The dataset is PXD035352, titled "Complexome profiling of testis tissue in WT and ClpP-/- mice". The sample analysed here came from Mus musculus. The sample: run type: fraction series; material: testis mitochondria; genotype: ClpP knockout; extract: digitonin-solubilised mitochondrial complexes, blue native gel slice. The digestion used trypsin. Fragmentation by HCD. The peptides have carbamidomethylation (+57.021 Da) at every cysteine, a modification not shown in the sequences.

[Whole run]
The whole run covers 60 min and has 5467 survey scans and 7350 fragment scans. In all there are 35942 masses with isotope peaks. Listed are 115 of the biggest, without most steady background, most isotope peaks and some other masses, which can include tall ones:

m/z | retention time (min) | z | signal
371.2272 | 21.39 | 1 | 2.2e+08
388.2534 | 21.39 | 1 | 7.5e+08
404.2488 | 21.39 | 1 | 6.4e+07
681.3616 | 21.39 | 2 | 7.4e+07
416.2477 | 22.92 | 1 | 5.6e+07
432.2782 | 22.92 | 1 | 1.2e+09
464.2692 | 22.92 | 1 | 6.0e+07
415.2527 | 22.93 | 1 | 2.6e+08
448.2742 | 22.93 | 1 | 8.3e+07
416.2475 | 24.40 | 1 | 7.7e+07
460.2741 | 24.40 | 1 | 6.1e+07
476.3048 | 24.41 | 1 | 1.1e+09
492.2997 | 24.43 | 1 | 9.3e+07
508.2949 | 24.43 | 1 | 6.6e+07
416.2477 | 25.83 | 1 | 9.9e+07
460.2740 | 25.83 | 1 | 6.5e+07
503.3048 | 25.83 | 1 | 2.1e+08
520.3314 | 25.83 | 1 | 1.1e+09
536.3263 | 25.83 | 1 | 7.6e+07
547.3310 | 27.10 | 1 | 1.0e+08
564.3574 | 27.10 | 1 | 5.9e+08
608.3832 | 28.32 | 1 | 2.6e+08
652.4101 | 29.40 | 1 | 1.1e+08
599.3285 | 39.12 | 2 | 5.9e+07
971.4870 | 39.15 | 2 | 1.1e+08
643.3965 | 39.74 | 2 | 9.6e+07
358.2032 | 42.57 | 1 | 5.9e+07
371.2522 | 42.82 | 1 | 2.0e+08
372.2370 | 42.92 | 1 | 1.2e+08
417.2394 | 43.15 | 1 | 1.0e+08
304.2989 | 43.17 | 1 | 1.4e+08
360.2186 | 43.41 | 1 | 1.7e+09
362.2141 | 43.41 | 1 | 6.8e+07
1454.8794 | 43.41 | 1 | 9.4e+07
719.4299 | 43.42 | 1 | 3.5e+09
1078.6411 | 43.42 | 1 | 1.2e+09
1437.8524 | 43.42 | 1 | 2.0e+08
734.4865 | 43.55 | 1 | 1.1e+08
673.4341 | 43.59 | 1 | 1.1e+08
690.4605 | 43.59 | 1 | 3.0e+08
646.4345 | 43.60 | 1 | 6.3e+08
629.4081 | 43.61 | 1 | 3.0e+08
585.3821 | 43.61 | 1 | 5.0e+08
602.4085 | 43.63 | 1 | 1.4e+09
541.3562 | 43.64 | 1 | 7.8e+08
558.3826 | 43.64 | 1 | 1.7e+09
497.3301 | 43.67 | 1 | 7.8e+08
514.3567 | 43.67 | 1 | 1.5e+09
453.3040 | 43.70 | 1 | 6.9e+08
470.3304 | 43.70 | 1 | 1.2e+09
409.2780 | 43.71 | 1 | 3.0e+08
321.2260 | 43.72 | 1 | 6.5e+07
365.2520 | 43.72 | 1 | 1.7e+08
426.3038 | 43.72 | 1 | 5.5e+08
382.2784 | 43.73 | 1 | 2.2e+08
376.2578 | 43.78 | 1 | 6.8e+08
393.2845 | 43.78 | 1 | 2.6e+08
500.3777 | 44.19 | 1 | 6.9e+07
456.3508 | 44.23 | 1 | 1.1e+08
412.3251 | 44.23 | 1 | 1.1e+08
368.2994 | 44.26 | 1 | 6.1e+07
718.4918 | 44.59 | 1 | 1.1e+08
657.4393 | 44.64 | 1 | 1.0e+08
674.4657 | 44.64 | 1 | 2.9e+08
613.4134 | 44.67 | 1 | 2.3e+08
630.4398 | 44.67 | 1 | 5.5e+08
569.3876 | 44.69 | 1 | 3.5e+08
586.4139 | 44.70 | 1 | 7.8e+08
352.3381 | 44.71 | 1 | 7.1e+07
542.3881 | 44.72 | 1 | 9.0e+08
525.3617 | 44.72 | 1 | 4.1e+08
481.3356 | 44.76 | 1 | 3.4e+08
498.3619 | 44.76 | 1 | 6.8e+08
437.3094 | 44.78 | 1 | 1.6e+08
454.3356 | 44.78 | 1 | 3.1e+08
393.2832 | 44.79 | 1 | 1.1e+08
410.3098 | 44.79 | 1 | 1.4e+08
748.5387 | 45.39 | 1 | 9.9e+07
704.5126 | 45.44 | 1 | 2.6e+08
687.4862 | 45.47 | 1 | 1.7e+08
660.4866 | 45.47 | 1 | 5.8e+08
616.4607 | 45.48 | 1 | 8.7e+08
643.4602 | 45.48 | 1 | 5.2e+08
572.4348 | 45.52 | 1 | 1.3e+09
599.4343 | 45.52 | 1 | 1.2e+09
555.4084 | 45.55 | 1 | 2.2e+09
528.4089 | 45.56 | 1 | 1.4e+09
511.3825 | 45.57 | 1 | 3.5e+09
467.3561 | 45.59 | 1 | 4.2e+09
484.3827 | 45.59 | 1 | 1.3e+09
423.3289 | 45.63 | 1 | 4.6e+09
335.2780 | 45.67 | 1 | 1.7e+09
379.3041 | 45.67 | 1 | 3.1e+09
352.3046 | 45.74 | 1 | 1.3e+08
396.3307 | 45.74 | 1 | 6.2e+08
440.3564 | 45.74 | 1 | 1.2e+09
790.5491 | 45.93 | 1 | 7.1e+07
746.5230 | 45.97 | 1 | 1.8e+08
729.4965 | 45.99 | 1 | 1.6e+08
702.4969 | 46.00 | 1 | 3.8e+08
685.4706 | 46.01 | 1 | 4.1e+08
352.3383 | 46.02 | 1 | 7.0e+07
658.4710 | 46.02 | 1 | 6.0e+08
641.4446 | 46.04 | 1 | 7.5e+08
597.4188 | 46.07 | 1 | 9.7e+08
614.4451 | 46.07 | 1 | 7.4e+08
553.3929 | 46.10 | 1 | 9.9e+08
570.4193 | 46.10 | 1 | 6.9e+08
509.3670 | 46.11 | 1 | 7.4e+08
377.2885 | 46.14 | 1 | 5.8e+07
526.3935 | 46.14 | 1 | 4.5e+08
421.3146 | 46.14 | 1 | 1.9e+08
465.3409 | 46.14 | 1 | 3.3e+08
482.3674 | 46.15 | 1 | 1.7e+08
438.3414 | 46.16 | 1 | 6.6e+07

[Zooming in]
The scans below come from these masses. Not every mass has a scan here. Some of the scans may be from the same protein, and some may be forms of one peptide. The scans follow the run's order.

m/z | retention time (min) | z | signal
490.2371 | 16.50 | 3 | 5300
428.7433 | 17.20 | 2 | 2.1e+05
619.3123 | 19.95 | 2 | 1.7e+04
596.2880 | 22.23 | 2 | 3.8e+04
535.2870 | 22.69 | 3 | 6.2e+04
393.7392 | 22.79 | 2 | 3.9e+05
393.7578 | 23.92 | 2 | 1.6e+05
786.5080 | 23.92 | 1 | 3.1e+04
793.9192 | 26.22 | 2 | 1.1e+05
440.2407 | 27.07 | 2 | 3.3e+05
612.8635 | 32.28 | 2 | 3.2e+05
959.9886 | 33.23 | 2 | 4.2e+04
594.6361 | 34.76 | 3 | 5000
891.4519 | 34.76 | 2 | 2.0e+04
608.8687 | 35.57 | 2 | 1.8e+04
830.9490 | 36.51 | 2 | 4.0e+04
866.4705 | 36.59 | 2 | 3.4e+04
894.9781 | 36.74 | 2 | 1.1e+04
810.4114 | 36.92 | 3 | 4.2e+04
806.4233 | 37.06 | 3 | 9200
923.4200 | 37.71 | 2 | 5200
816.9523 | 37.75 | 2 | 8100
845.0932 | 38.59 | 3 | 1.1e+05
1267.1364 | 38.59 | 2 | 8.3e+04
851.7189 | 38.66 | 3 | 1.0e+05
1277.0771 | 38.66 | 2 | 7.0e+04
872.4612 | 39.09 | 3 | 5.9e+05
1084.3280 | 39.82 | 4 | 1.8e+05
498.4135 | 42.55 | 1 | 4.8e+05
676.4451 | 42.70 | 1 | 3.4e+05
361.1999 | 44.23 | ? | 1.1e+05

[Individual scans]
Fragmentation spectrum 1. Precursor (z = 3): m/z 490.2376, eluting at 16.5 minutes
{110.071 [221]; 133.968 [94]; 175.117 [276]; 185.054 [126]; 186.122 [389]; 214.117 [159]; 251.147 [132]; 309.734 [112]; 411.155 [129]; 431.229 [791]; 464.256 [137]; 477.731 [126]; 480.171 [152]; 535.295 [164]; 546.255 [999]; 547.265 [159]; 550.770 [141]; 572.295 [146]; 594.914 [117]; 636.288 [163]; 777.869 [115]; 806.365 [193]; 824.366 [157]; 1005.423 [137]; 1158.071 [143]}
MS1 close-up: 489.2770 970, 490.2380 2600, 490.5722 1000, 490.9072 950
Peptide call: NVIHASDSVDGAQR (90%)
From: Nucleoside diphosphate kinase, mitochondrial (Nme4, Q9WV84)
Peaks accounted for: 110.071 [imm H], 175.117 [y1], 186.122 [a2], 214.117 [b2], 251.147 [internal-IH], 411.155 [internal-HASD], 431.229 [y4], 464.256 [b4], 535.295 [b5], 546.255 [y5], 806.365 [b8-H2O], 824.366 [b8]

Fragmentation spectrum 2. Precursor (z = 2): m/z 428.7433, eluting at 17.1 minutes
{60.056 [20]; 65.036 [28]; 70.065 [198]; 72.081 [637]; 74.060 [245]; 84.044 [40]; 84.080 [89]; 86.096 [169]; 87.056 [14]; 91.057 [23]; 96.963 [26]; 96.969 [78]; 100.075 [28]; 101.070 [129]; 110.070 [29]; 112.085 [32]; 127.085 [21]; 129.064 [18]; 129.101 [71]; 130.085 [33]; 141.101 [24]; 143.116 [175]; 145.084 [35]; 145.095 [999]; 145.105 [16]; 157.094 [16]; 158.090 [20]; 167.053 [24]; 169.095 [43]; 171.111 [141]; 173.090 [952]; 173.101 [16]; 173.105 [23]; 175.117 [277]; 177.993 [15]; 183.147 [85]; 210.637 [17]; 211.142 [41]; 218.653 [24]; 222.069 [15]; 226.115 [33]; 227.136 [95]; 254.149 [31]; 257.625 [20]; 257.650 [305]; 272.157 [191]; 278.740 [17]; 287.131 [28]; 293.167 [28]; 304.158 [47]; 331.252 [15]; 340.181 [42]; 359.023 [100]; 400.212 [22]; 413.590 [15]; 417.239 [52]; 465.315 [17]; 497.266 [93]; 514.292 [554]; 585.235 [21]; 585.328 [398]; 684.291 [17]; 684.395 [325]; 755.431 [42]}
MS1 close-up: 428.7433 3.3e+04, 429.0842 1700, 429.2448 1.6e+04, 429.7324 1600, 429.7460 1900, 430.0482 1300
Peptide call: not identified

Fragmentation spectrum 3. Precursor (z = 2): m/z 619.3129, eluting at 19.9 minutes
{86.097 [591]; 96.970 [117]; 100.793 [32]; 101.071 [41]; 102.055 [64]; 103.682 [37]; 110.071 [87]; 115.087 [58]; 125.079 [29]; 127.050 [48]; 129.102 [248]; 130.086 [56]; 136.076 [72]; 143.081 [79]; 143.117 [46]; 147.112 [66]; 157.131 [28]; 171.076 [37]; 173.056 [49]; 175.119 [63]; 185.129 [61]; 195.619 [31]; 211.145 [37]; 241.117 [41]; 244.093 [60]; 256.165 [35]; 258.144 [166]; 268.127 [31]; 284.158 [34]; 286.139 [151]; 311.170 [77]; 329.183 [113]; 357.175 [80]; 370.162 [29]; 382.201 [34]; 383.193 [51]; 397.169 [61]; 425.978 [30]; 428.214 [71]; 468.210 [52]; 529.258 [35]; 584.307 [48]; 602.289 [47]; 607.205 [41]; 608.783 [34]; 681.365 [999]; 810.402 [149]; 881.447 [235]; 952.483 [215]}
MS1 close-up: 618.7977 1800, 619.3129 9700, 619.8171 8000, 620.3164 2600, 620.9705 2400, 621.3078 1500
Peptide call: N[+0.9840]GLAAEPGPTGPR (98%)
From: Sphingosine-1-phosphate phosphatase 1 (Sgpp1, Q9JI99)
Peaks accounted for: 86.097 [imm L/I], 102.055 [imm E], 115.087 [internal-AA-CO], 143.081 [internal-AA], 157.131 [internal-LA-CO], 173.056 [b2], 175.119 [y1], 185.129 [internal-LA], 256.165 [internal-LAA], 258.144 [a3], 268.127 [b3-H2O], 286.139 [b3], 329.183 [a4], 357.175 [b4], 428.214 [b5], 584.307 [y6], 681.365 [y7], 810.402 [y8], 881.447 [y9], 952.483 [y10]

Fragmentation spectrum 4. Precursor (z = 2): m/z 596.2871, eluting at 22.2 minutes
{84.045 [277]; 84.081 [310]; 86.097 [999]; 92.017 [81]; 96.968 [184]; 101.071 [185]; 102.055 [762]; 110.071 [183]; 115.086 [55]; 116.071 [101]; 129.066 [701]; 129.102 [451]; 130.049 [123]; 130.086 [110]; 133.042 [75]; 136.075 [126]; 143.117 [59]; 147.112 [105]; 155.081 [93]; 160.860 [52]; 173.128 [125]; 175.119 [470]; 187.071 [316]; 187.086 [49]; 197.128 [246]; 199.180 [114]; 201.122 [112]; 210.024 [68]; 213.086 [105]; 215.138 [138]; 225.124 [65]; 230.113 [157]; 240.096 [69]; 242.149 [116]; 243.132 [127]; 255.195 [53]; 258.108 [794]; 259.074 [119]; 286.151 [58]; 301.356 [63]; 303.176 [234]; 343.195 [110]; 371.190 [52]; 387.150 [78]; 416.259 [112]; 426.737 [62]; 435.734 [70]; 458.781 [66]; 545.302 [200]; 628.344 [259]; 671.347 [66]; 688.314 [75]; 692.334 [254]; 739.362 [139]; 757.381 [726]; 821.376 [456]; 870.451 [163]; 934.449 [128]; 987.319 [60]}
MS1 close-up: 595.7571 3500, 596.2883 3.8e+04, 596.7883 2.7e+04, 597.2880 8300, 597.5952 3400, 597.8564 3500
Peptide call: AGEIEM[+15.9949]ELQR (99%)
From: Alanine aminotransferase 2 (Gpt2, Q8BGT5)
Peaks accounted for: 84.045 [imm E-H2O], 86.097 [imm L/I], 101.071 [a2], 102.055 [imm E], 129.066 [b2], 175.119 [y1], 187.071 [internal-GE], 215.138 [internal-EI-CO], 225.124 [internal-EI-H2O], 230.113 [a3], 240.096 [b3-H2O], 242.149 [internal-LQ], 243.132 [internal-EI], 258.108 [b3], 286.151 [y2-NH3], 303.176 [y2], 343.195 [a4], 371.190 [b4], 416.259 [y3], 545.302 [y4], 692.334 [y5], 757.381 [y6-CH4SO], 821.376 [y6], 934.449 [y7]

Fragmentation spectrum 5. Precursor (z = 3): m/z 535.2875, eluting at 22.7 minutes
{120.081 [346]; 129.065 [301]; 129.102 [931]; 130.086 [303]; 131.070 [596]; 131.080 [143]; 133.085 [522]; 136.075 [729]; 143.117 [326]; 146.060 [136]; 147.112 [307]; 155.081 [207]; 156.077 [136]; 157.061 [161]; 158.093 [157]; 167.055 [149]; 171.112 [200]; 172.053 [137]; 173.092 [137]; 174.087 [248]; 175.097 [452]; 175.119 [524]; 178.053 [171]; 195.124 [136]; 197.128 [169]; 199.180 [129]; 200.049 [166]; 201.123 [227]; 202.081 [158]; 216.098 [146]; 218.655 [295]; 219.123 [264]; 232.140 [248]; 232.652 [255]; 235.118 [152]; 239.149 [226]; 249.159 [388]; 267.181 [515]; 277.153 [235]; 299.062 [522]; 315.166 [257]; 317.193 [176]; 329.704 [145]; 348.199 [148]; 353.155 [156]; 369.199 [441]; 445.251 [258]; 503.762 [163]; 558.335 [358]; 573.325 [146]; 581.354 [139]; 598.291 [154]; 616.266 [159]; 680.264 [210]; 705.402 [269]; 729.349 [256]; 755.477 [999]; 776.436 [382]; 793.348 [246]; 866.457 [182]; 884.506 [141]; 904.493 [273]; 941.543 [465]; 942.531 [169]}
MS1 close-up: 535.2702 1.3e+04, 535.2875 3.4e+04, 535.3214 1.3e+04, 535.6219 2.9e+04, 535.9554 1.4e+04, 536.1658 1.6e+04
Peptide call: TNHPLHQAFLQAAR (99%)
From: Choline dehydrogenase, mitochondrial (Chdh, Q8BJ64)
Peaks accounted for: 120.081 [imm F], 158.093 [y1-NH3], 175.119 [y1], 216.098 [b2], 317.193 [y3], 353.155 [b3], 445.251 [y4], 558.335 [y5], 705.402 [y6], 776.436 [y7], 904.493 [y8]

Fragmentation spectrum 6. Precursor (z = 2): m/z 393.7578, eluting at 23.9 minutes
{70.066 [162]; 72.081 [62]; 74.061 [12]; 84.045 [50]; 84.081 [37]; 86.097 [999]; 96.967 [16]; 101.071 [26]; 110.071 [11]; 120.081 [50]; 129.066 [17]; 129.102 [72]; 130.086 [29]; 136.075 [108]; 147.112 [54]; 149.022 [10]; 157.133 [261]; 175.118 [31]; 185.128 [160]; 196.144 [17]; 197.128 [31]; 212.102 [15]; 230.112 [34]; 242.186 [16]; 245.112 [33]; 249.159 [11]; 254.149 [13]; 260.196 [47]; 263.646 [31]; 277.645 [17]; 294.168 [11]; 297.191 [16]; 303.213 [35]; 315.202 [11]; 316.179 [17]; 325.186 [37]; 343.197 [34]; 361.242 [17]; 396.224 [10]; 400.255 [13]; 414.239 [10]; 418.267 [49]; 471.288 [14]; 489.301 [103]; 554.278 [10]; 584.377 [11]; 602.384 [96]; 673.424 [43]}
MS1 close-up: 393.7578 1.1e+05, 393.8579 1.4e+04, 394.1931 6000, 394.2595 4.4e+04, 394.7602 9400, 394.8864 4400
Peptide call: LALQTLK (99%)
From: Armadillo-like helical domain containing 1 (Armh1, E9Q963)
Peaks accounted for: 74.061 [imm T], 84.045 [imm Q-NH3], 84.081 [imm K-NH3], 86.097 [imm L/I], 101.071 [imm Q], 129.102 [y1-H2O], 130.086 [y1-NH3], 147.112 [y1], 157.133 [a2], 185.128 [b2], 212.102 [internal-QT-H2O], 230.112 [internal-QT], 242.186 [y2-H2O], 260.196 [y2], 325.186 [internal-LQT-H2O], 343.197 [internal-LQT], 361.242 [y3], 471.288 [y4-H2O], 489.301 [y4], 584.377 [y5-H2O], 602.384 [y5], 673.424 [y6]

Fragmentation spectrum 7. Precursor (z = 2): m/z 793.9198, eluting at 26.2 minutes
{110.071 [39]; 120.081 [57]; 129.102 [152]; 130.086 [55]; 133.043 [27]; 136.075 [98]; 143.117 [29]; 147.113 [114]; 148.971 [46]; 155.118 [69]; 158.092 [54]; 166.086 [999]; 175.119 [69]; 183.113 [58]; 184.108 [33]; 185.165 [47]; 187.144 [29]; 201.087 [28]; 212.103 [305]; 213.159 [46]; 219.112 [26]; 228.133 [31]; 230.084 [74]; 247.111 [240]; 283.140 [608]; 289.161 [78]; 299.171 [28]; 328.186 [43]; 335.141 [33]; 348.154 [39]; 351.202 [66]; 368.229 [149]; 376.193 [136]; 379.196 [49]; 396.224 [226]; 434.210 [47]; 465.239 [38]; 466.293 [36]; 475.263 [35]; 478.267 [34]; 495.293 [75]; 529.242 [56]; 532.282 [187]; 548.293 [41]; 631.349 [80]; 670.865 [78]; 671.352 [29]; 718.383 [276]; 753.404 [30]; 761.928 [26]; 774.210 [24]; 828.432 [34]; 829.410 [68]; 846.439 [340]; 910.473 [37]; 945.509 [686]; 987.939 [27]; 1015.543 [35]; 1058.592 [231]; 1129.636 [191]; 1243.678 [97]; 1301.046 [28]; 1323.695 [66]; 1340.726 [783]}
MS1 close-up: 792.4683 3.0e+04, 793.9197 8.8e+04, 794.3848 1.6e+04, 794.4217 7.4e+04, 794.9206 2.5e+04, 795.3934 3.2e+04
Peptide call: VM[+15.9949]PNAIVQSVGVSGGR (99%)
From: Apoptosis-inducing factor 1, mitochondrial (Aifm1, Q9Z0X1)
Peaks accounted for: 158.092 [y1-NH3], 175.119 [y1], 183.113 [b2-CH4SO], 184.108 [internal-PN-CO], 185.165 [internal-IV-CO], 212.103 [internal-PN], 213.159 [internal-IV], 228.133 [internal-VQ], 247.111 [b2], 283.140 [internal-PNA], 289.161 [y3], 299.171 [internal-NAI], 376.193 [y4], 396.224 [internal-PNAI], 475.263 [y5], 495.293 [internal-PNAIV], 529.242 [b5], 532.282 [y6], 631.349 [y7], 670.865 [y14(2+)], 718.383 [y8], 828.432 [y9-H2O], 829.410 [y9-NH3], 846.439 [y9], 945.509 [y10], 1058.592 [y11], 1129.636 [y12], 1243.678 [y13], 1323.695 [y14-NH3], 1340.726 [y14]

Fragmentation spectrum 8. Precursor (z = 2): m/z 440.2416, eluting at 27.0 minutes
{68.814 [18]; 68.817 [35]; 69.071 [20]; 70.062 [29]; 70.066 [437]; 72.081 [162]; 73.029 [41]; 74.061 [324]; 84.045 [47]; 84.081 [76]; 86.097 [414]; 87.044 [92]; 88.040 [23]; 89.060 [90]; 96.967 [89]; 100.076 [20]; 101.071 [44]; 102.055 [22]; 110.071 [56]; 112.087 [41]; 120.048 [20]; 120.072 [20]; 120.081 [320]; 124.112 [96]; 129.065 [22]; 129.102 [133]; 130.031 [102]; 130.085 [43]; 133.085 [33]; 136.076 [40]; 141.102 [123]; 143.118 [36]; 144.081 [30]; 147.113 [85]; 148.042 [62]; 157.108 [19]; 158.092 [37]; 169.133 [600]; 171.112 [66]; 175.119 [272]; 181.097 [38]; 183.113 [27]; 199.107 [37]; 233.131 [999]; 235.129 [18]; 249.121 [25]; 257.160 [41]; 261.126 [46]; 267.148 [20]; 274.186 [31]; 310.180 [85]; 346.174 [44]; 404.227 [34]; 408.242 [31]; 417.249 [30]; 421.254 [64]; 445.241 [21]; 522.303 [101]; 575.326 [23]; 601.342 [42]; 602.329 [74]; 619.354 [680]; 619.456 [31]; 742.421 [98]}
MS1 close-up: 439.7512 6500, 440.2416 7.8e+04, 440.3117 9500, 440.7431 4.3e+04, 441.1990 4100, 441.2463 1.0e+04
Peptide call: M[+15.9949]LPTFVR (99%)
From: Hexokinase-2 (Hk2, O08528) (or a close relative)
Peaks accounted for: 70.066 [imm P], 72.081 [imm V], 74.061 [imm T], 86.097 [imm L/I], 112.087 [imm R-NH3], 120.048 [a1], 120.081 [imm F], 157.108 [y1-H2O], 158.092 [y1-NH3], 171.112 [internal-PT-CO], 175.119 [y1], 181.097 [internal-PT-H2O], 199.107 [internal-PT], 233.131 [a2], 249.121 [internal-TF], 257.160 [y2-NH3], 261.126 [b2], 274.186 [y2], 310.180 [y5(2+)], 346.174 [internal-PTF], 404.227 [y3-NH3], 408.242 [precursor-CH4SO(2+)], 421.254 [y3], 445.241 [internal-PTFV], 522.303 [y4], 601.342 [y5-H2O], 602.329 [y5-NH3], 619.354 [y5]

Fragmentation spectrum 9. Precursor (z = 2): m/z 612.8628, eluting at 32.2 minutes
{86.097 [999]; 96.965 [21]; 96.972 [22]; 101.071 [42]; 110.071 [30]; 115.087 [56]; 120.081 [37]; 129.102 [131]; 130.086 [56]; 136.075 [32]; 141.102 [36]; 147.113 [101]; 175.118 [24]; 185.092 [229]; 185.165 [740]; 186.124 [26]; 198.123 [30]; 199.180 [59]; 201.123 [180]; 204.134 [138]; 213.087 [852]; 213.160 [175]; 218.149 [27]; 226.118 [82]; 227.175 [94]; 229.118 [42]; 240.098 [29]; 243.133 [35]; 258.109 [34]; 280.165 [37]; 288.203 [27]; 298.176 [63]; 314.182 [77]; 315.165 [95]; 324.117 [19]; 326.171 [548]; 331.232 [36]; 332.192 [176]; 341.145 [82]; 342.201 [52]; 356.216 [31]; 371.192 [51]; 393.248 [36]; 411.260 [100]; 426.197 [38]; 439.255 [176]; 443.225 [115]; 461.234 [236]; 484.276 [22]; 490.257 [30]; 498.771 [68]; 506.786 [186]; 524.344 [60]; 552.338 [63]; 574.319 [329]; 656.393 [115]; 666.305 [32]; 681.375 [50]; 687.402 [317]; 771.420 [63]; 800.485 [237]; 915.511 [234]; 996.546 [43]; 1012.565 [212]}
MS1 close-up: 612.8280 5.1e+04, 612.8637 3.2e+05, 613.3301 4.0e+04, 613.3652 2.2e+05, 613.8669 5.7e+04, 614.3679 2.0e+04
Peptide call: IVPDILLEQGK (99%)
From: Citrate synthase, mitochondrial (Cs, Q9CZU6) (or a close relative)
Peaks accounted for: 86.097 [imm L/I], 101.071 [imm Q], 129.102 [y1-H2O], 130.086 [y1-NH3], 147.113 [y1], 185.092 [internal-PD-CO], 185.165 [a2], 186.124 [y2-H2O], 199.180 [internal-IL-CO], 201.123 [internal-DI-CO], 204.134 [y2], 213.087 [internal-PD], 213.160 [b2], 227.175 [internal-IL], 229.118 [internal-DI], 240.098 [internal-EQ-H2O], 243.133 [internal-LE], 258.109 [internal-EQ], 314.182 [y3-H2O], 315.165 [y3-NH3], 326.171 [internal-PDI], 332.192 [y3], 342.201 [internal-DIL], 356.216 [internal-LLE], 371.192 [internal-LEQ], 439.255 [internal-PDIL], 443.225 [y4-H2O], 461.234 [y4], 484.276 [internal-LLEQ], 506.786 [y9(2+)], 552.338 [internal-PDILL], 574.319 [y5], 681.375 [internal-PDILLE], 687.402 [y6], 800.485 [y7], 915.511 [y8], 1012.565 [y9]

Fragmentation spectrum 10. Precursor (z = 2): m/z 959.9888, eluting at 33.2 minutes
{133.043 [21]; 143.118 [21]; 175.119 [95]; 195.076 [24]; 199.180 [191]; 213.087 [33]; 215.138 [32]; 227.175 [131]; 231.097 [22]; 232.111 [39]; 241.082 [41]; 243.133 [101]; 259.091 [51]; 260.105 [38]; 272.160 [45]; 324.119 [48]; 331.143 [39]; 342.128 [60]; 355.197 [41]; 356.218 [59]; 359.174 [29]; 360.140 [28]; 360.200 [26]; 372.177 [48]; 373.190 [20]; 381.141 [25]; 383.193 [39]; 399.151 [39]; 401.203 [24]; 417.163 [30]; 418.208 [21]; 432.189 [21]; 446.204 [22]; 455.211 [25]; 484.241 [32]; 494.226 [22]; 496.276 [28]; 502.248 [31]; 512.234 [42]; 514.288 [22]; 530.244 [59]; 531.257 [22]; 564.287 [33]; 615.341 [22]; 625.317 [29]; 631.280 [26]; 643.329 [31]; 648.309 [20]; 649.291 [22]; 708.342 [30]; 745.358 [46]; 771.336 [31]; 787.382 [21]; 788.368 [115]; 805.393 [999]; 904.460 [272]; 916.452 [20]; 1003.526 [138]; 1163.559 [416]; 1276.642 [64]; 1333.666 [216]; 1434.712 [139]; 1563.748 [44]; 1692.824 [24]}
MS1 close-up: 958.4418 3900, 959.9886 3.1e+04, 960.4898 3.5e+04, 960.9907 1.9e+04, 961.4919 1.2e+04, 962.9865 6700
Peptide call: LLEETGICVVPGSGFGQR (99%)
From: Alanine aminotransferase 2 (Gpt2, Q8BGT5)
Peaks accounted for: 133.043 [imm C(cam)], 175.119 [y1], 199.180 [a2], 213.087 [internal-ET-H2O], 215.138 [internal-LE-CO], 227.175 [b2], 231.097 [internal-ET], 232.111 [internal-CV-CO], 241.082 [internal-EE-H2O], 243.133 [internal-LE], 259.091 [internal-EE], 260.105 [internal-CV], 272.160 [internal-TGI], 331.143 [internal-GIC], 342.128 [internal-EET-H2O], 356.218 [b3], 359.174 [internal-CVV], 360.140 [internal-EET], 360.200 [y3], 372.177 [internal-LEE], 373.190 [internal-ICV], 401.203 [internal-ETGI], 417.163 [internal-EETG], 432.189 [internal-TGIC], 446.204 [internal-PGSGF], 564.287 [y5], 625.317 [b6-H2O], 643.329 [b6], 708.342 [y7], 787.382 [y8-H2O], 788.368 [y8-NH3], 805.393 [y8], 904.460 [y9], 1003.526 [y10], 1163.559 [y11], 1276.642 [y12], 1333.666 [y13], 1434.712 [y14], 1563.748 [y15]

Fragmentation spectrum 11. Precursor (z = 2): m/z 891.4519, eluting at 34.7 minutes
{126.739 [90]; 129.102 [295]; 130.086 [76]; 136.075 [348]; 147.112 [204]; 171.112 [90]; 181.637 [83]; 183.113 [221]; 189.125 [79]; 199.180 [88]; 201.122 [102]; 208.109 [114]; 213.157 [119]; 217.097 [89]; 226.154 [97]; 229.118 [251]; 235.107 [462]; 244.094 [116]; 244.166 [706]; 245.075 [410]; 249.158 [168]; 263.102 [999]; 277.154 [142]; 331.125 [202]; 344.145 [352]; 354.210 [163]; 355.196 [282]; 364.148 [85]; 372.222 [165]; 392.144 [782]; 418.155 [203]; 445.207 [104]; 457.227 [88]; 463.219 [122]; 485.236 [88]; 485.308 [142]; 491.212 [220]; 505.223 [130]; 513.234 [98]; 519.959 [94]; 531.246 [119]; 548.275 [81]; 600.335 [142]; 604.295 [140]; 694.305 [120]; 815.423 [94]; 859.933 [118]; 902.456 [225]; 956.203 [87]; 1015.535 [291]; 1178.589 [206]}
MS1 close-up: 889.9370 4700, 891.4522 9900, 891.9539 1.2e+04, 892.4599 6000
Peptide call: FDEVLYLSSQDLQPK (99%)
From: Probable arginine--tRNA ligase, mitochondrial (Rars2, Q3U186)
Peaks accounted for: 129.102 [y1-H2O], 130.086 [y1-NH3], 136.075 [imm Y], 147.112 [y1], 183.113 [internal-LS-H2O], 201.122 [internal-LS], 213.157 [internal-VL], 226.154 [y2-H2O], 229.118 [internal-EV], 235.107 [a2], 244.094 [internal-QD], 244.166 [y2], 245.075 [internal-DE], 249.158 [internal-LY-CO], 263.102 [b2], 277.154 [internal-LY], 331.125 [internal-SQD], 344.145 [internal-DEV], 354.210 [y3-H2O], 355.196 [y3-NH3], 364.148 [a3], 372.222 [y3], 392.144 [b3], 418.155 [internal-SSQD], 457.227 [internal-DEVL], 463.219 [a4], 485.236 [internal-QDLQ], 485.308 [y4], 491.212 [b4], 600.335 [y5], 604.295 [b5], 815.423 [y7], 902.456 [y8], 1015.535 [y9]

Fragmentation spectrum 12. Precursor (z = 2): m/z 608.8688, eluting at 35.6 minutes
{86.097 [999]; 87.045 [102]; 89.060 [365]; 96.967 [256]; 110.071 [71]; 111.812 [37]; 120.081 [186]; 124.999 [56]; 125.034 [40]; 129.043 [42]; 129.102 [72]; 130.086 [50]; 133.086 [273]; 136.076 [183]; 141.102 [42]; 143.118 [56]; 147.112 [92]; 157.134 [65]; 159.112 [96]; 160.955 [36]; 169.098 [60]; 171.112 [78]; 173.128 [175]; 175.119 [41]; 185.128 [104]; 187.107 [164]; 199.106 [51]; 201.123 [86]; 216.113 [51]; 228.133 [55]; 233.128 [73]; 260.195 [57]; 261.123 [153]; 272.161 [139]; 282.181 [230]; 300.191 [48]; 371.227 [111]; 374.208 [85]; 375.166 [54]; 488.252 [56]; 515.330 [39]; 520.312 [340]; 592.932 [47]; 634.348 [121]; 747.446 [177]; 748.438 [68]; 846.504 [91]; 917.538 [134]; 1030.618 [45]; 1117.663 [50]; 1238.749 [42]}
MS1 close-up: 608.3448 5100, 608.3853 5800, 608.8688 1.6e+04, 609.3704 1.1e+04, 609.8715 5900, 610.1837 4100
Peptide call: VSLAVLNPYIK (99%)
From: ATP synthase peripheral stalk subunit OSCP, mitochondrial (Atp5po, Q9DB20)
Peaks accounted for: 86.097 [imm L/I], 129.102 [y1-H2O], 130.086 [y1-NH3], 136.076 [imm Y], 143.118 [internal-AV-CO], 147.112 [y1], 157.134 [internal-LA-CO], 159.112 [a2], 169.098 [b2-H2O], 171.112 [internal-AV], 173.128 [internal-SL-CO], 185.128 [internal-LA], 187.107 [b2], 201.123 [internal-SL], 228.133 [internal-LN], 233.128 [internal-PY-CO], 260.195 [y2], 261.123 [internal-PY], 272.161 [internal-SLA], 282.181 [b3-H2O], 300.191 [b3], 371.227 [b4], 374.208 [internal-PYI], 375.166 [internal-NPY], 488.252 [internal-LNPY], 520.312 [y4], 634.348 [y5], 747.446 [y6], 846.504 [y7], 917.538 [y8], 1030.618 [y9], 1117.663 [y10]

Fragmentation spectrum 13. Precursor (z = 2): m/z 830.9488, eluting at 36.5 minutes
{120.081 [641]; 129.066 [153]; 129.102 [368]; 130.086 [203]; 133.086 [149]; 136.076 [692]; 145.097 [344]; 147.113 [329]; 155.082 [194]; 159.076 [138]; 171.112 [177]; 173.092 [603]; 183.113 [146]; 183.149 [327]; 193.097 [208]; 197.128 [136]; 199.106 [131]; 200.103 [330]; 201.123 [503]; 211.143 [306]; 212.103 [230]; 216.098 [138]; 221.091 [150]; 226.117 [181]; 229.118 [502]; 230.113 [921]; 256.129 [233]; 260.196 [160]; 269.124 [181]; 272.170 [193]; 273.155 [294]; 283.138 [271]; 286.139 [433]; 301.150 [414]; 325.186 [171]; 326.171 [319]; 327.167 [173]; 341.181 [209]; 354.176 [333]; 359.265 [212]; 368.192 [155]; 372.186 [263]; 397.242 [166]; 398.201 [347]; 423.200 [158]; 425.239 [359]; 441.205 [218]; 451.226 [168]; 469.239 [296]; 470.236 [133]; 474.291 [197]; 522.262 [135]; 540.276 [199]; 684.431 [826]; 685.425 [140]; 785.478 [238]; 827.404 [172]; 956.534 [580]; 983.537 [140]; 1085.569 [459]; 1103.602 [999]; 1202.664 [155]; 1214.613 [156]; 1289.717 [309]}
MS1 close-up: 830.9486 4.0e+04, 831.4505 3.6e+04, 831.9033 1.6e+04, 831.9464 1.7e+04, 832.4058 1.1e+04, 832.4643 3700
Peptide call: TAGAASVFGNTPLDVIK (99%)
From: Tricarboxylate transport protein, mitochondrial (Slc25a1, Q8JZU2)
Peaks accounted for: 120.081 [imm F], 129.066 [internal-AG], 129.102 [y1-H2O], 130.086 [y1-NH3], 145.097 [a2], 147.113 [y1], 155.082 [b2-H2O], 159.076 [internal-AS], 171.112 [internal-TP-CO], 173.092 [b2], 183.149 [internal-PL-CO], 199.106 [internal-TP], 200.103 [internal-AGA], 201.123 [internal-LD-CO], 211.143 [internal-PL], 212.103 [b3-H2O], 216.098 [internal-NT], 229.118 [internal-LD], 230.113 [b3], 260.196 [y2], 273.155 [a4], 283.138 [b4-H2O], 301.150 [b4], 326.171 [internal-PLD], 354.176 [b5-H2O], 359.265 [y3], 372.186 [b5], 425.239 [internal-PLDV], 441.205 [b6-H2O], 474.291 [y4], 540.276 [b7-H2O], 684.431 [y6], 785.478 [y7], 956.534 [y9], 1103.602 [y10], 1202.664 [y11], 1289.717 [y12]

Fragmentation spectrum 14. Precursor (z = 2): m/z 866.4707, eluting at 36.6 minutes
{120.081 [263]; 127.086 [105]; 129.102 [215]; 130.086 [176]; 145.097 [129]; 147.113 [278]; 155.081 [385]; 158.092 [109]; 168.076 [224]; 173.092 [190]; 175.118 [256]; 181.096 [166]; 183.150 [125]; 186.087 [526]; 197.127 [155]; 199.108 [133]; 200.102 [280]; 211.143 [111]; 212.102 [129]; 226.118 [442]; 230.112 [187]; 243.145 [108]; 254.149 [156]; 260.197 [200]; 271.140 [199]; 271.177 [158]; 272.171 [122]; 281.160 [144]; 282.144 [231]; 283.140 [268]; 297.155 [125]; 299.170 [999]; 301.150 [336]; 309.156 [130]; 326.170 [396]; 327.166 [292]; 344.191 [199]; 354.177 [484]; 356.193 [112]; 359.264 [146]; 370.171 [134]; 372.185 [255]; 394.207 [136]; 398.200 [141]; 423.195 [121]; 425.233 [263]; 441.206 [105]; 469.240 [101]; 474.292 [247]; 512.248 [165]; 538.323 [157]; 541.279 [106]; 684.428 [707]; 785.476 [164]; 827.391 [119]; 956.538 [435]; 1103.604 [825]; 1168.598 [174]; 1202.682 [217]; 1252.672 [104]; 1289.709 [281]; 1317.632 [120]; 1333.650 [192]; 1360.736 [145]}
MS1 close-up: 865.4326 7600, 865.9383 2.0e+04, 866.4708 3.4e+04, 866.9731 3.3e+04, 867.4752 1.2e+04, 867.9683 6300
Against scan 13, the neutral mass is about 71.04 Da heavier. The peaks in common include that scan's y3, y4, y6, y7, y9, y10, y11 and y12. Moved by the same mass: that scan's b3 to 301.150 (b4 here), b4 to 372.185 (b5 here).
Peptide call: ATAGAASVFGNTPLDVIK (99%)
From: Tricarboxylate transport protein, mitochondrial (Slc25a1, Q8JZU2)
Peaks accounted for: 120.081 [imm F], 129.102 [y1-H2O], 130.086 [y1-NH3], 145.097 [a2], 147.113 [y1], 155.081 [b2-H2O], 173.092 [b2], 181.096 [internal-TP-H2O], 183.150 [internal-PL-CO], 199.108 [internal-TP], 200.102 [internal-AGA], 211.143 [internal-PL], 212.102 [internal-TAG-H2O], 226.118 [b3-H2O], 230.112 [internal-TAG], 260.197 [y2], 271.140 [internal-AGAA], 283.140 [b4-H2O], 301.150 [b4], 326.170 [internal-PLD], 344.191 [a5], 354.177 [b5-H2O], 359.264 [y3], 370.171 [internal-GNTP], 372.185 [b5], 474.292 [y4], 512.248 [b7-H2O], 538.323 [internal-PLDVI], 684.428 [y6], 785.476 [y7], 956.538 [y9], 1103.604 [y10], 1202.682 [y11], 1289.709 [y12], 1360.736 [y13]

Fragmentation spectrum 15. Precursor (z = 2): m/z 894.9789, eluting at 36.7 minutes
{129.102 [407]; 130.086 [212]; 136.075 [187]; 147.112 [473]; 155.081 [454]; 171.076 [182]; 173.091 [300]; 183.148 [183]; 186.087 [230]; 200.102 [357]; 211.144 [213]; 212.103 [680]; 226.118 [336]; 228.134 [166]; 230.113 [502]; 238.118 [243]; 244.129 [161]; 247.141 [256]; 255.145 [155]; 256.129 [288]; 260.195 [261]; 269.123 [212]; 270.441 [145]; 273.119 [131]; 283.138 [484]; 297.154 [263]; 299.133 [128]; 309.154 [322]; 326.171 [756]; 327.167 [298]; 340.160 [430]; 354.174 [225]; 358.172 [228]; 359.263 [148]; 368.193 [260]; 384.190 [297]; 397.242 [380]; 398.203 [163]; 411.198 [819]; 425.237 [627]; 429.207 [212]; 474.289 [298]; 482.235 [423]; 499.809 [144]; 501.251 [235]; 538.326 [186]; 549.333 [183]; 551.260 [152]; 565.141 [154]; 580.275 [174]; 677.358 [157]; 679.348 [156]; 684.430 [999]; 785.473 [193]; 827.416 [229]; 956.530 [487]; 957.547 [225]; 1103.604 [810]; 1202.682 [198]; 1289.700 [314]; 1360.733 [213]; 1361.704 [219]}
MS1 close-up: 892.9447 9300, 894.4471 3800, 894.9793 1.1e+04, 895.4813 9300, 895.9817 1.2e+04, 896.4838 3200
Relative to scan 14, the neutral mass is about 57.02 Da heavier. The peaks in common include that scan's y4, y6, y7, y9, y10, y11, y12 and y13. Moved by the same mass: that scan's b2 to 230.113 (b3 here), b4 to 358.172 (b5 here), b5 to 429.207 (b6 here).
Peptide call: GATAGAASVFGNTPLDVIK (99%)
From: Tricarboxylate transport protein, mitochondrial (Slc25a1, Q8JZU2)
Peaks accounted for: 129.102 [y1-H2O], 130.086 [y1-NH3], 147.112 [y1], 155.081 [internal-AT-H2O], 173.091 [internal-AT], 183.148 [internal-PL-CO], 200.102 [internal-AGA], 211.144 [internal-PL], 212.103 [b3-H2O], 226.118 [internal-ATA-H2O], 230.113 [b3], 244.129 [internal-ATA], 247.141 [internal-VF], 260.195 [y2], 273.119 [internal-GNT], 283.138 [b4-H2O], 326.171 [internal-PLD], 340.160 [b5-H2O], 358.172 [b5], 359.263 [y3], 411.198 [b6-H2O], 425.237 [internal-PLDV], 429.207 [b6], 474.289 [y4], 482.235 [b7-H2O], 684.430 [y6], 785.473 [y7], 956.530 [y9], 1103.604 [y10], 1202.682 [y11], 1289.700 [y12], 1360.733 [y13]

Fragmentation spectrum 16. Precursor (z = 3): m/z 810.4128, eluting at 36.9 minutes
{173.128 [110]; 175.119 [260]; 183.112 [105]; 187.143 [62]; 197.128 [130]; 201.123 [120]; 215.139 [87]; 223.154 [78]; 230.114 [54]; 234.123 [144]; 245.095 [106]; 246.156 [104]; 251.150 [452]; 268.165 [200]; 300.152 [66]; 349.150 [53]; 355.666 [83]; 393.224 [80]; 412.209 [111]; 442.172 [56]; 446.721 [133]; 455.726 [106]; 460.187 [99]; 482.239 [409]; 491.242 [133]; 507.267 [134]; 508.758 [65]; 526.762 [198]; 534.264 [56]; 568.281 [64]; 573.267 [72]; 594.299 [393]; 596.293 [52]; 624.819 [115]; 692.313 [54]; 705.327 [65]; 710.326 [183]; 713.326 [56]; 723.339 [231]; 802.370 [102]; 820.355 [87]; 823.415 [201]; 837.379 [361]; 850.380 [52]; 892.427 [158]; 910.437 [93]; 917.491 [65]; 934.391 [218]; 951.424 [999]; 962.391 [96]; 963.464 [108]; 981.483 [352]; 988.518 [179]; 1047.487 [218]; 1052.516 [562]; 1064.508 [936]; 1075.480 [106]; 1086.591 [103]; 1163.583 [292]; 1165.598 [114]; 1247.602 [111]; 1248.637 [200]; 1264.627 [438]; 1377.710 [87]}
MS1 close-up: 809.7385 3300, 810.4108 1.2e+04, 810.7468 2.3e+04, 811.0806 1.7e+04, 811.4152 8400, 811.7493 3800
Peptide call: LHPM[+15.9949]SQLSAAITVLNNESNFAR (99%)
From: a variant or close relative of Citrate synthase, mitochondrial (Cs, Q9CZU6)
Peaks accounted for: 173.128 [internal-LS-CO], 175.119 [y1], 183.112 [internal-LS-H2O], 187.143 [internal-IT-CO], 197.128 [internal-IT-H2O], 201.123 [internal-LS], 215.139 [internal-IT], 223.154 [a2], 230.114 [internal-SAA], 245.095 [internal-PM[+15.9949]], 246.156 [y2], 251.150 [b2], 349.150 [internal-SNF], 355.666 [b6(2+)], 393.224 [y3], 412.209 [b7(2+)], 446.721 [b8-H2O(2+)], 455.726 [b8(2+)], 460.187 [internal-PM[+15.9949]SQ], 482.239 [b9-H2O(2+)], 491.242 [b9(2+)], 507.267 [y4], 526.762 [b10(2+)], 573.267 [internal-PM[+15.9949]SQL], 594.299 [y5], 624.819 [b12-H2O(2+)], 692.313 [b6-H2O], 705.327 [y6-H2O], 710.326 [b6], 723.339 [y6], 820.355 [y7-NH3], 823.415 [b7], 837.379 [y7], 892.427 [b8-H2O], 910.437 [b8], 934.391 [y8-NH3], 951.424 [y8], 963.464 [b9-H2O], 981.483 [b9], 988.518 [b10-CH4SO], 1047.487 [y9-NH3], 1052.516 [b10], 1064.508 [y9], 1163.583 [y10], 1165.598 [b11], 1247.602 [y11-NH3], 1248.637 [b12-H2O], 1264.627 [y11], 1377.710 [y12]

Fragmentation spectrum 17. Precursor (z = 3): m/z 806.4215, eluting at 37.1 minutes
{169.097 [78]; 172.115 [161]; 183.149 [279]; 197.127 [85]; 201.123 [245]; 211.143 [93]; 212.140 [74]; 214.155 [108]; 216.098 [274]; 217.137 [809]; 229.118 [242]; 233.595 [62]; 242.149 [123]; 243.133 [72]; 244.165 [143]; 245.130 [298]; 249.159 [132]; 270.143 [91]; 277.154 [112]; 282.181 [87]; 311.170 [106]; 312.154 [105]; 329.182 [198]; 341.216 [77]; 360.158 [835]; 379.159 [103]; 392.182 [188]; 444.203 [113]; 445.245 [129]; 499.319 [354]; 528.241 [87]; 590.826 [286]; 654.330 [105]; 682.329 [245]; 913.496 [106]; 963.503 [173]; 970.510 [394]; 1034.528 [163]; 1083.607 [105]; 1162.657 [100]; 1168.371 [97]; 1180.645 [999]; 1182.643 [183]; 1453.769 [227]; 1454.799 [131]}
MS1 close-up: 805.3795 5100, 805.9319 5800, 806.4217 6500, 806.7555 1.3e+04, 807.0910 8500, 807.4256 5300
Peptide call: MLDLYSQISSVPIGYNHPALAK (90%)
From: 4-aminobutyrate aminotransferase, mitochondrial (Abat, P61922)
Peaks accounted for: 169.097 [internal-PA], 183.149 [internal-PI-CO], 197.127 [internal-VP], 201.123 [y2-NH3], 211.143 [internal-PI], 214.155 [internal-QI-CO], 216.098 [internal-SQ], 217.137 [a2], 229.118 [internal-LD], 242.149 [internal-QI], 245.130 [b2], 249.159 [internal-LY-CO], 277.154 [internal-LY], 282.181 [internal-PAL], 311.170 [internal-SQI-H2O], 329.182 [internal-SQI], 360.158 [b3], 379.159 [internal-YSQ], 392.182 [internal-DLY], 499.319 [y5], 590.826 [y11(2+)], 682.329 [internal-PIGYNH], 913.496 [y8], 970.510 [y9], 1083.607 [y10], 1180.645 [y11], 1453.769 [y14]

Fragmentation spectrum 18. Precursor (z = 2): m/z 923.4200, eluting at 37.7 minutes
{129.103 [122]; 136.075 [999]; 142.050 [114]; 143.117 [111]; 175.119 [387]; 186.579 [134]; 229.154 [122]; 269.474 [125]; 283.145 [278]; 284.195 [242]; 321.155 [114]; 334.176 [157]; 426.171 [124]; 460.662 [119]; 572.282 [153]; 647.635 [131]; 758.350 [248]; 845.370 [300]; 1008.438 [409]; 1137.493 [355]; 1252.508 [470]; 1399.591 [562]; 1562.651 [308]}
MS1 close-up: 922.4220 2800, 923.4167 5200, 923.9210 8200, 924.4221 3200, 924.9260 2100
Peptide call: LGIYFDEYSGESFYR (99%)
From: Probable arginine--tRNA ligase, mitochondrial (Rars2, Q3U186)
Peaks accounted for: 136.075 [imm Y], 143.117 [a2], 175.119 [y1], 284.195 [b3], 321.155 [y2-NH3], 334.176 [internal-GIY], 572.282 [y4], 758.350 [y6], 845.370 [y7], 1008.438 [y8], 1137.493 [y9], 1252.508 [y10], 1399.591 [y11], 1562.651 [y12]

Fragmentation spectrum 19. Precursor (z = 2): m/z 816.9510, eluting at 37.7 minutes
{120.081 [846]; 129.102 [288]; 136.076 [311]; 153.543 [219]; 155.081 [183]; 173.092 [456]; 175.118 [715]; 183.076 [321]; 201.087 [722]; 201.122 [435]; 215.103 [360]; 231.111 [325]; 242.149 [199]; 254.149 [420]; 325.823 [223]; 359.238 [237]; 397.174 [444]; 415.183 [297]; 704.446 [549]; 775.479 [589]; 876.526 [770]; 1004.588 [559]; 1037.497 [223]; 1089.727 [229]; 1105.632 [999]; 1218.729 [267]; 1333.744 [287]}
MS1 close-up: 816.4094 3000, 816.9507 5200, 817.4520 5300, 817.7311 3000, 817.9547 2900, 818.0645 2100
Peptide call: EAVDLTQTAFVVIAR (99%)
From: Phosphoacetylglucosamine mutase (Pgm3, Q9CYR6)
Peaks accounted for: 120.081 [imm F], 173.092 [a2], 175.118 [y1], 183.076 [b2-H2O], 201.087 [b2], 215.103 [internal-VD], 359.238 [y3], 397.174 [b4-H2O], 415.183 [b4], 704.446 [y6], 775.479 [y7], 876.526 [y8], 1004.588 [y9], 1105.632 [y10], 1218.729 [y11], 1333.744 [y12]

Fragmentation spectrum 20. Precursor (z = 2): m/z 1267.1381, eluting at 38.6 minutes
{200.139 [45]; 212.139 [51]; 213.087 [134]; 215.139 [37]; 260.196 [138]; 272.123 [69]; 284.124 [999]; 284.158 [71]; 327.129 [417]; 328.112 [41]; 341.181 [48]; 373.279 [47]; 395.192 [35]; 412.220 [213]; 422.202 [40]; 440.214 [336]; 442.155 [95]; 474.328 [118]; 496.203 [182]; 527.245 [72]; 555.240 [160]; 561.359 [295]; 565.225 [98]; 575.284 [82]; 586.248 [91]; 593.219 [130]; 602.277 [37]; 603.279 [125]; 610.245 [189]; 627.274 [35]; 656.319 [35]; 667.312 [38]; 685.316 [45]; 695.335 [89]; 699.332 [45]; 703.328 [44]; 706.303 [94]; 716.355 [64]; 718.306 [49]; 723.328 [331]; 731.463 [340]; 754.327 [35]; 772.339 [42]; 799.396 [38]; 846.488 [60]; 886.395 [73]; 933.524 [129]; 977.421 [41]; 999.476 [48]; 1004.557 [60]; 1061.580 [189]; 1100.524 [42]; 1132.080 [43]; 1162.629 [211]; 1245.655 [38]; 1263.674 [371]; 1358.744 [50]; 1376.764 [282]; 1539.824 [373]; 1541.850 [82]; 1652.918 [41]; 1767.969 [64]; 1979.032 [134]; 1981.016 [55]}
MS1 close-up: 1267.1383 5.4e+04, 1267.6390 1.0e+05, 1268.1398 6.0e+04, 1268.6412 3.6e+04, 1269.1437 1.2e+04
Peptide call: DGVPADPDNIYLTTGASDGISTILK (99%)
From: Alanine aminotransferase 2 (Gpt2, Q8BGT5)
Peaks accounted for: 213.087 [internal-DP], 215.139 [internal-LT], 260.196 [y2], 272.123 [b3], 284.124 [internal-PAD], 327.129 [internal-PDN], 328.112 [internal-DPD], 373.279 [y3], 412.220 [a5], 422.202 [b5-H2O], 440.214 [b5], 442.155 [internal-DPDN], 474.328 [y4], 496.203 [internal-PADPD], 527.245 [a6], 555.240 [b6], 561.359 [y5], 603.279 [internal-PDNIY], 610.245 [internal-PADPDN], 716.355 [internal-PDNIYL], 731.463 [y7], 846.488 [y8], 933.524 [y9], 977.421 [b10-NH3], 1004.557 [y10], 1061.580 [y11], 1162.629 [y12], 1245.655 [y13-H2O], 1263.674 [y13], 1358.744 [y14-H2O], 1376.764 [y14], 1539.824 [y15], 1652.918 [y16], 1979.032 [y19]

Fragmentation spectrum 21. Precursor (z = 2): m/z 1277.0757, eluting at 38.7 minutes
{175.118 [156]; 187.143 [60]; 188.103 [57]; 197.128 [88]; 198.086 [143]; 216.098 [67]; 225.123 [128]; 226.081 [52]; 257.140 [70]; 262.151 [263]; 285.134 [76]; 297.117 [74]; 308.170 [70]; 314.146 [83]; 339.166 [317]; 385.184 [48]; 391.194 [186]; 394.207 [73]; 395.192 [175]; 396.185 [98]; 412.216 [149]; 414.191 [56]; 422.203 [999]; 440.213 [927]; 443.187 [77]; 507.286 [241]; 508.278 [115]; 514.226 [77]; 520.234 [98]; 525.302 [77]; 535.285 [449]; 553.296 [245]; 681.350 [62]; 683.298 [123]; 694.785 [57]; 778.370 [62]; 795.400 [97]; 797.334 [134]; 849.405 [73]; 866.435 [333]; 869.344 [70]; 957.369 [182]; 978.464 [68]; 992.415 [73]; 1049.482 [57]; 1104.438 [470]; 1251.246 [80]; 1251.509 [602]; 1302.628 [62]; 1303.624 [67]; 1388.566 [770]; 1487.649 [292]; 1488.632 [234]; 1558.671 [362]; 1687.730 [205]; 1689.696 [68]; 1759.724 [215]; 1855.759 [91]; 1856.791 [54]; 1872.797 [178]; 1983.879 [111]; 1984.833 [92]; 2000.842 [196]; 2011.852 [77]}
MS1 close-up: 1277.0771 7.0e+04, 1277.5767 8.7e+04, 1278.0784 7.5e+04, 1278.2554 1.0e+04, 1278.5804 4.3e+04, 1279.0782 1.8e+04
Peptide call: [-17.0265]-QLNTIQNAEAVHFFCNYEESR (99%)
From: 4-aminobutyrate aminotransferase, mitochondrial (Abat, P61922)
Peaks accounted for: 175.118 [y1], 188.103 [internal-NT-CO], 197.128 [a2], 198.086 [internal-NT-H2O], 216.098 [internal-NT], 225.123 [b2], 257.140 [internal-HF-CO], 262.151 [y2], 285.134 [internal-HF], 308.170 [internal-AVH], 314.146 [internal-QNA], 339.166 [b3], 391.194 [y3], 412.216 [a4], 422.203 [b4-H2O], 440.213 [b4], 443.187 [internal-QNAE], 520.234 [y4], 525.302 [a5], 535.285 [b5-H2O], 553.296 [b5], 681.350 [b6], 683.298 [y5], 694.785 [y10(2+)], 778.370 [b7-NH3], 795.400 [b7], 797.334 [y6], 849.405 [b8-NH3], 866.435 [b8], 957.369 [y7], 992.415 [y16-NH3(2+)], 1049.482 [b10-NH3], 1104.438 [y8], 1251.509 [y9], 1302.628 [b12], 1303.624 [b12 iso1], 1388.566 [y10], 1487.649 [y11], 1558.671 [y12], 1687.730 [y13], 1855.759 [y15-NH3], 1872.797 [y15], 2000.842 [y16]

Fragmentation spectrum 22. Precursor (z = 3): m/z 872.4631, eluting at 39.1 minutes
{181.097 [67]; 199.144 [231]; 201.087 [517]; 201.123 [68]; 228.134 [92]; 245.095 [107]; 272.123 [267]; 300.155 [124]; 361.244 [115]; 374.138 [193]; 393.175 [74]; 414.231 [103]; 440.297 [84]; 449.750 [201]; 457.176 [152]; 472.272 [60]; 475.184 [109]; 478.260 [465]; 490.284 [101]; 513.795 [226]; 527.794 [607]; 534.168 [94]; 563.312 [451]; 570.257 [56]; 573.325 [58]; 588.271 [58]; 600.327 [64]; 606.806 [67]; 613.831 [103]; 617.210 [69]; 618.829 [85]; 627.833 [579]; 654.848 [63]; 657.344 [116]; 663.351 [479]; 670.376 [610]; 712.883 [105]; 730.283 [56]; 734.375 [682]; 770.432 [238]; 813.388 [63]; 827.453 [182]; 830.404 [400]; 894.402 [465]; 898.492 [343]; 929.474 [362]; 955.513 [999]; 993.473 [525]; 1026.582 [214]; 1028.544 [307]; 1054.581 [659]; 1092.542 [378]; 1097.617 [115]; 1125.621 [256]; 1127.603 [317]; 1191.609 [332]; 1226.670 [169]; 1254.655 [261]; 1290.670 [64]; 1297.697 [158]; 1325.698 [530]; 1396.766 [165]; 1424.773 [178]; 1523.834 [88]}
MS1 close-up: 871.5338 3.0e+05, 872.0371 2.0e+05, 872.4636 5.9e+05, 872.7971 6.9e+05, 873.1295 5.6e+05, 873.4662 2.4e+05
Peptide call: RGLLCGLGAGVAEAVVVVCPM[+15.9949]ETIK (99%)
From: Tricarboxylate transport protein, mitochondrial (Slc25a1, Q8JZU2)
Peaks accounted for: 199.144 [internal-VV], 201.087 [internal-AE], 228.134 [internal-GLG], 245.095 [internal-PM[+15.9949]], 272.123 [internal-AEA], 300.155 [internal-VAE], 361.244 [y3], 374.138 [internal-PM[+15.9949]E], 414.231 [b8(2+)], 440.297 [b4], 449.750 [b9(2+)], 472.272 [y4-H2O], 475.184 [internal-PM[+15.9949]ET], 478.260 [b10(2+)], 490.284 [y4], 527.794 [b11(2+)], 534.168 [internal-CPM[+15.9949]E], 563.312 [b12(2+)], 573.325 [y5-CH4SO], 588.271 [internal-PM[+15.9949]ETI], 600.327 [b5], 618.829 [b13-H2O(2+)], 627.833 [b13(2+)], 657.344 [b6], 663.351 [b14(2+)], 670.376 [y6-CH4SO], 712.883 [b15(2+)], 734.375 [y6], 770.432 [b7], 827.453 [b8], 830.404 [y7-CH4SO], 894.402 [y7], 898.492 [b9], 929.474 [y8-CH4SO], 955.513 [b10], 993.473 [y8], 1026.582 [a11], 1028.544 [y9-CH4SO], 1054.581 [b11], 1092.542 [y9], 1097.617 [a12], 1125.621 [b12], 1191.609 [y10], 1226.670 [a13], 1254.655 [b13], 1290.670 [y11], 1297.697 [a14], 1325.698 [b14], 1396.766 [a15], 1424.773 [b15], 1523.834 [b16]

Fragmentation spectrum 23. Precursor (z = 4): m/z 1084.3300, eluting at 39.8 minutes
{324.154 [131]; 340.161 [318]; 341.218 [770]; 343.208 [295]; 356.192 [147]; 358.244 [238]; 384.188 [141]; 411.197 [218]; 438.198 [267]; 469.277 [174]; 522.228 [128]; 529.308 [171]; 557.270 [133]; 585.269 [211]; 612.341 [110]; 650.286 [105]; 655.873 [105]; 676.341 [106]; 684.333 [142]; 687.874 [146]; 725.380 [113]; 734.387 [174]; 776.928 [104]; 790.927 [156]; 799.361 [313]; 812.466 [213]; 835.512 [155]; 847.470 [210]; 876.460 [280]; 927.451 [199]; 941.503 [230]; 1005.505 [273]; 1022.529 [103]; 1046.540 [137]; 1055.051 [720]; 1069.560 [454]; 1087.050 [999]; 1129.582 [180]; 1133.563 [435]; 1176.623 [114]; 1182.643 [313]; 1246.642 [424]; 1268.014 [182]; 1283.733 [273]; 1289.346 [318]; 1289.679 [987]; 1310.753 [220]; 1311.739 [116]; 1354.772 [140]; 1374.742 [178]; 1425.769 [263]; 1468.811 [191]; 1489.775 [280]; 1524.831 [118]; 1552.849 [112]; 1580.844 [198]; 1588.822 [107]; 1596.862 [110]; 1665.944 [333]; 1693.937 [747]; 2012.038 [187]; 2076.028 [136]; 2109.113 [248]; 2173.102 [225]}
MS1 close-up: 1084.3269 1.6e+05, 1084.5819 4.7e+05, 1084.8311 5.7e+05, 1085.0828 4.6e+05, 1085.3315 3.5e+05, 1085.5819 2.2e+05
Peptide call: LVQQPQNASTFINRPALGILPPENFVDKLQESLM[+15.9949]SVAPR (90%)
From: 4-aminobutyrate aminotransferase, mitochondrial (Abat, P61922)
Peaks accounted for: 324.154 [internal-PPE], 340.161 [internal-PQN], 341.218 [b3], 343.208 [y3], 356.192 [internal-VQQ], 411.197 [internal-PQNA], 438.198 [internal-PPEN], 469.277 [b4], 529.308 [y5], 585.269 [internal-PPENF], 655.873 [y12-CH4SO(2+)], 676.341 [y6], 684.333 [internal-PPENFV], 687.874 [y12(2+)], 812.466 [y8-CH4SO], 876.460 [y8], 941.503 [y9-CH4SO], 1005.505 [y9], 1055.051 [y19-CH4SO(2+)], 1069.560 [y10-CH4SO], 1087.050 [y19(2+)], 1133.563 [y10], 1182.643 [b32(3+)], 1246.642 [y11], 1289.346 [y35(3+)], 1289.679 [y35(3+) iso1], 1374.742 [y12], 1425.769 [y13-CH4SO], 1489.775 [y13], 1524.831 [y14-CH4SO], 1588.822 [y14], 2012.038 [y18-CH4SO], 2076.028 [y18], 2173.102 [y19]

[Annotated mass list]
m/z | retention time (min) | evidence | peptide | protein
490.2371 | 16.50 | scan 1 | NVIHASDSVDGAQR | Nme4
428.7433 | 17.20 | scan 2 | not assigned | -
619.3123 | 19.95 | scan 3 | N[+0.9840]GLAAEPGPTGPR | Sgpp1
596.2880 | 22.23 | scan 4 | AGEIEM[+15.9949]ELQR | Gpt2
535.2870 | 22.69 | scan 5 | TNHPLHQAFLQAAR | Chdh
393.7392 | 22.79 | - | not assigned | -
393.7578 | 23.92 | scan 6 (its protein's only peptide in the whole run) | LALQTLK | Armh1 (rests on one peptide)
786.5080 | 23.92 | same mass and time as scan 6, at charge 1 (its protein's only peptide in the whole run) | LALQTLK | Armh1 (rests on one peptide)
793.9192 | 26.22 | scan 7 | VM[+15.9949]PNAIVQSVGVSGGR | Aifm1
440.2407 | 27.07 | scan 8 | M[+15.9949]LPTFVR | Hk2 (or a close relative)
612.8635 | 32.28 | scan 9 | IVPDILLEQGK | Cs (or a close relative)
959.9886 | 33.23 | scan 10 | LLEETGICVVPGSGFGQR | Gpt2
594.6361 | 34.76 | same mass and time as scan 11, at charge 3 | FDEVLYLSSQDLQPK | Rars2
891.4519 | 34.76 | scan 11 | FDEVLYLSSQDLQPK | Rars2
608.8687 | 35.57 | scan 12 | VSLAVLNPYIK | Atp5po
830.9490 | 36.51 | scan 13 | TAGAASVFGNTPLDVIK | Slc25a1
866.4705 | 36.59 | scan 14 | ATAGAASVFGNTPLDVIK | Slc25a1
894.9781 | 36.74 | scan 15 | GATAGAASVFGNTPLDVIK | Slc25a1
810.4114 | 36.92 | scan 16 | LHPM[+15.9949]SQLSAAITVLNNESNFAR | a variant or close relative of Cs
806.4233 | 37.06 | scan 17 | MLDLYSQISSVPIGYNHPALAK | Abat
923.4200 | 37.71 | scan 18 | LGIYFDEYSGESFYR | Rars2
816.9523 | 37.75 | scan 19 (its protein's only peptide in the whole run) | EAVDLTQTAFVVIAR | Pgm3 (rests on one peptide)
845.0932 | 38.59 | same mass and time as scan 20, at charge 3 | DGVPADPDNIYLTTGASDGISTILK | Gpt2
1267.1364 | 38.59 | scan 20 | DGVPADPDNIYLTTGASDGISTILK | Gpt2
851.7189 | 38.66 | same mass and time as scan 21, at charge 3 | [-17.0265]-QLNTIQNAEAVHFFCNYEESR | Abat
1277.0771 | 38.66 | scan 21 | [-17.0265]-QLNTIQNAEAVHFFCNYEESR | Abat
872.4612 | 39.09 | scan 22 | RGLLCGLGAGVAEAVVVVCPM[+15.9949]ETIK | Slc25a1
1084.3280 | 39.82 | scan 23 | LVQQPQNASTFINRPALGILPPENFVDKLQESLM[+15.9949]SVAPR | Abat
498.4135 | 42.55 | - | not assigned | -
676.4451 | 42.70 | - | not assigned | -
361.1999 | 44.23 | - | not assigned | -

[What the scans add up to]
- Scans 4, 10 and 20: 3 peptides of Alanine aminotransferase 2 (Gpt2, Q8BGT5). These scans cover residues 72-81, 171-195 and 469-486 of its 522 residues.
- Scans 9 and 16: 2 peptides of Citrate synthase, mitochondrial (Cs, Q9CZU6) or of its close relatives.
- Scans 11 and 18: 2 peptides of Probable arginine--tRNA ligase, mitochondrial (Rars2, Q3U186). These scans cover residues 259-273 and 505-519 of its 578 residues.
- Scans 13, 14, 15 and 22: 4 peptides of Tricarboxylate transport protein, mitochondrial (Slc25a1, Q8JZU2). These scans cover residues 123-147 and 227-245 of its 311 residues.
- Scans 17, 21 and 23: 3 peptides of 4-aminobutyrate aminotransferase, mitochondrial (Abat, P61922). These scans cover residues 61-81 and 93-153 of its 500 residues.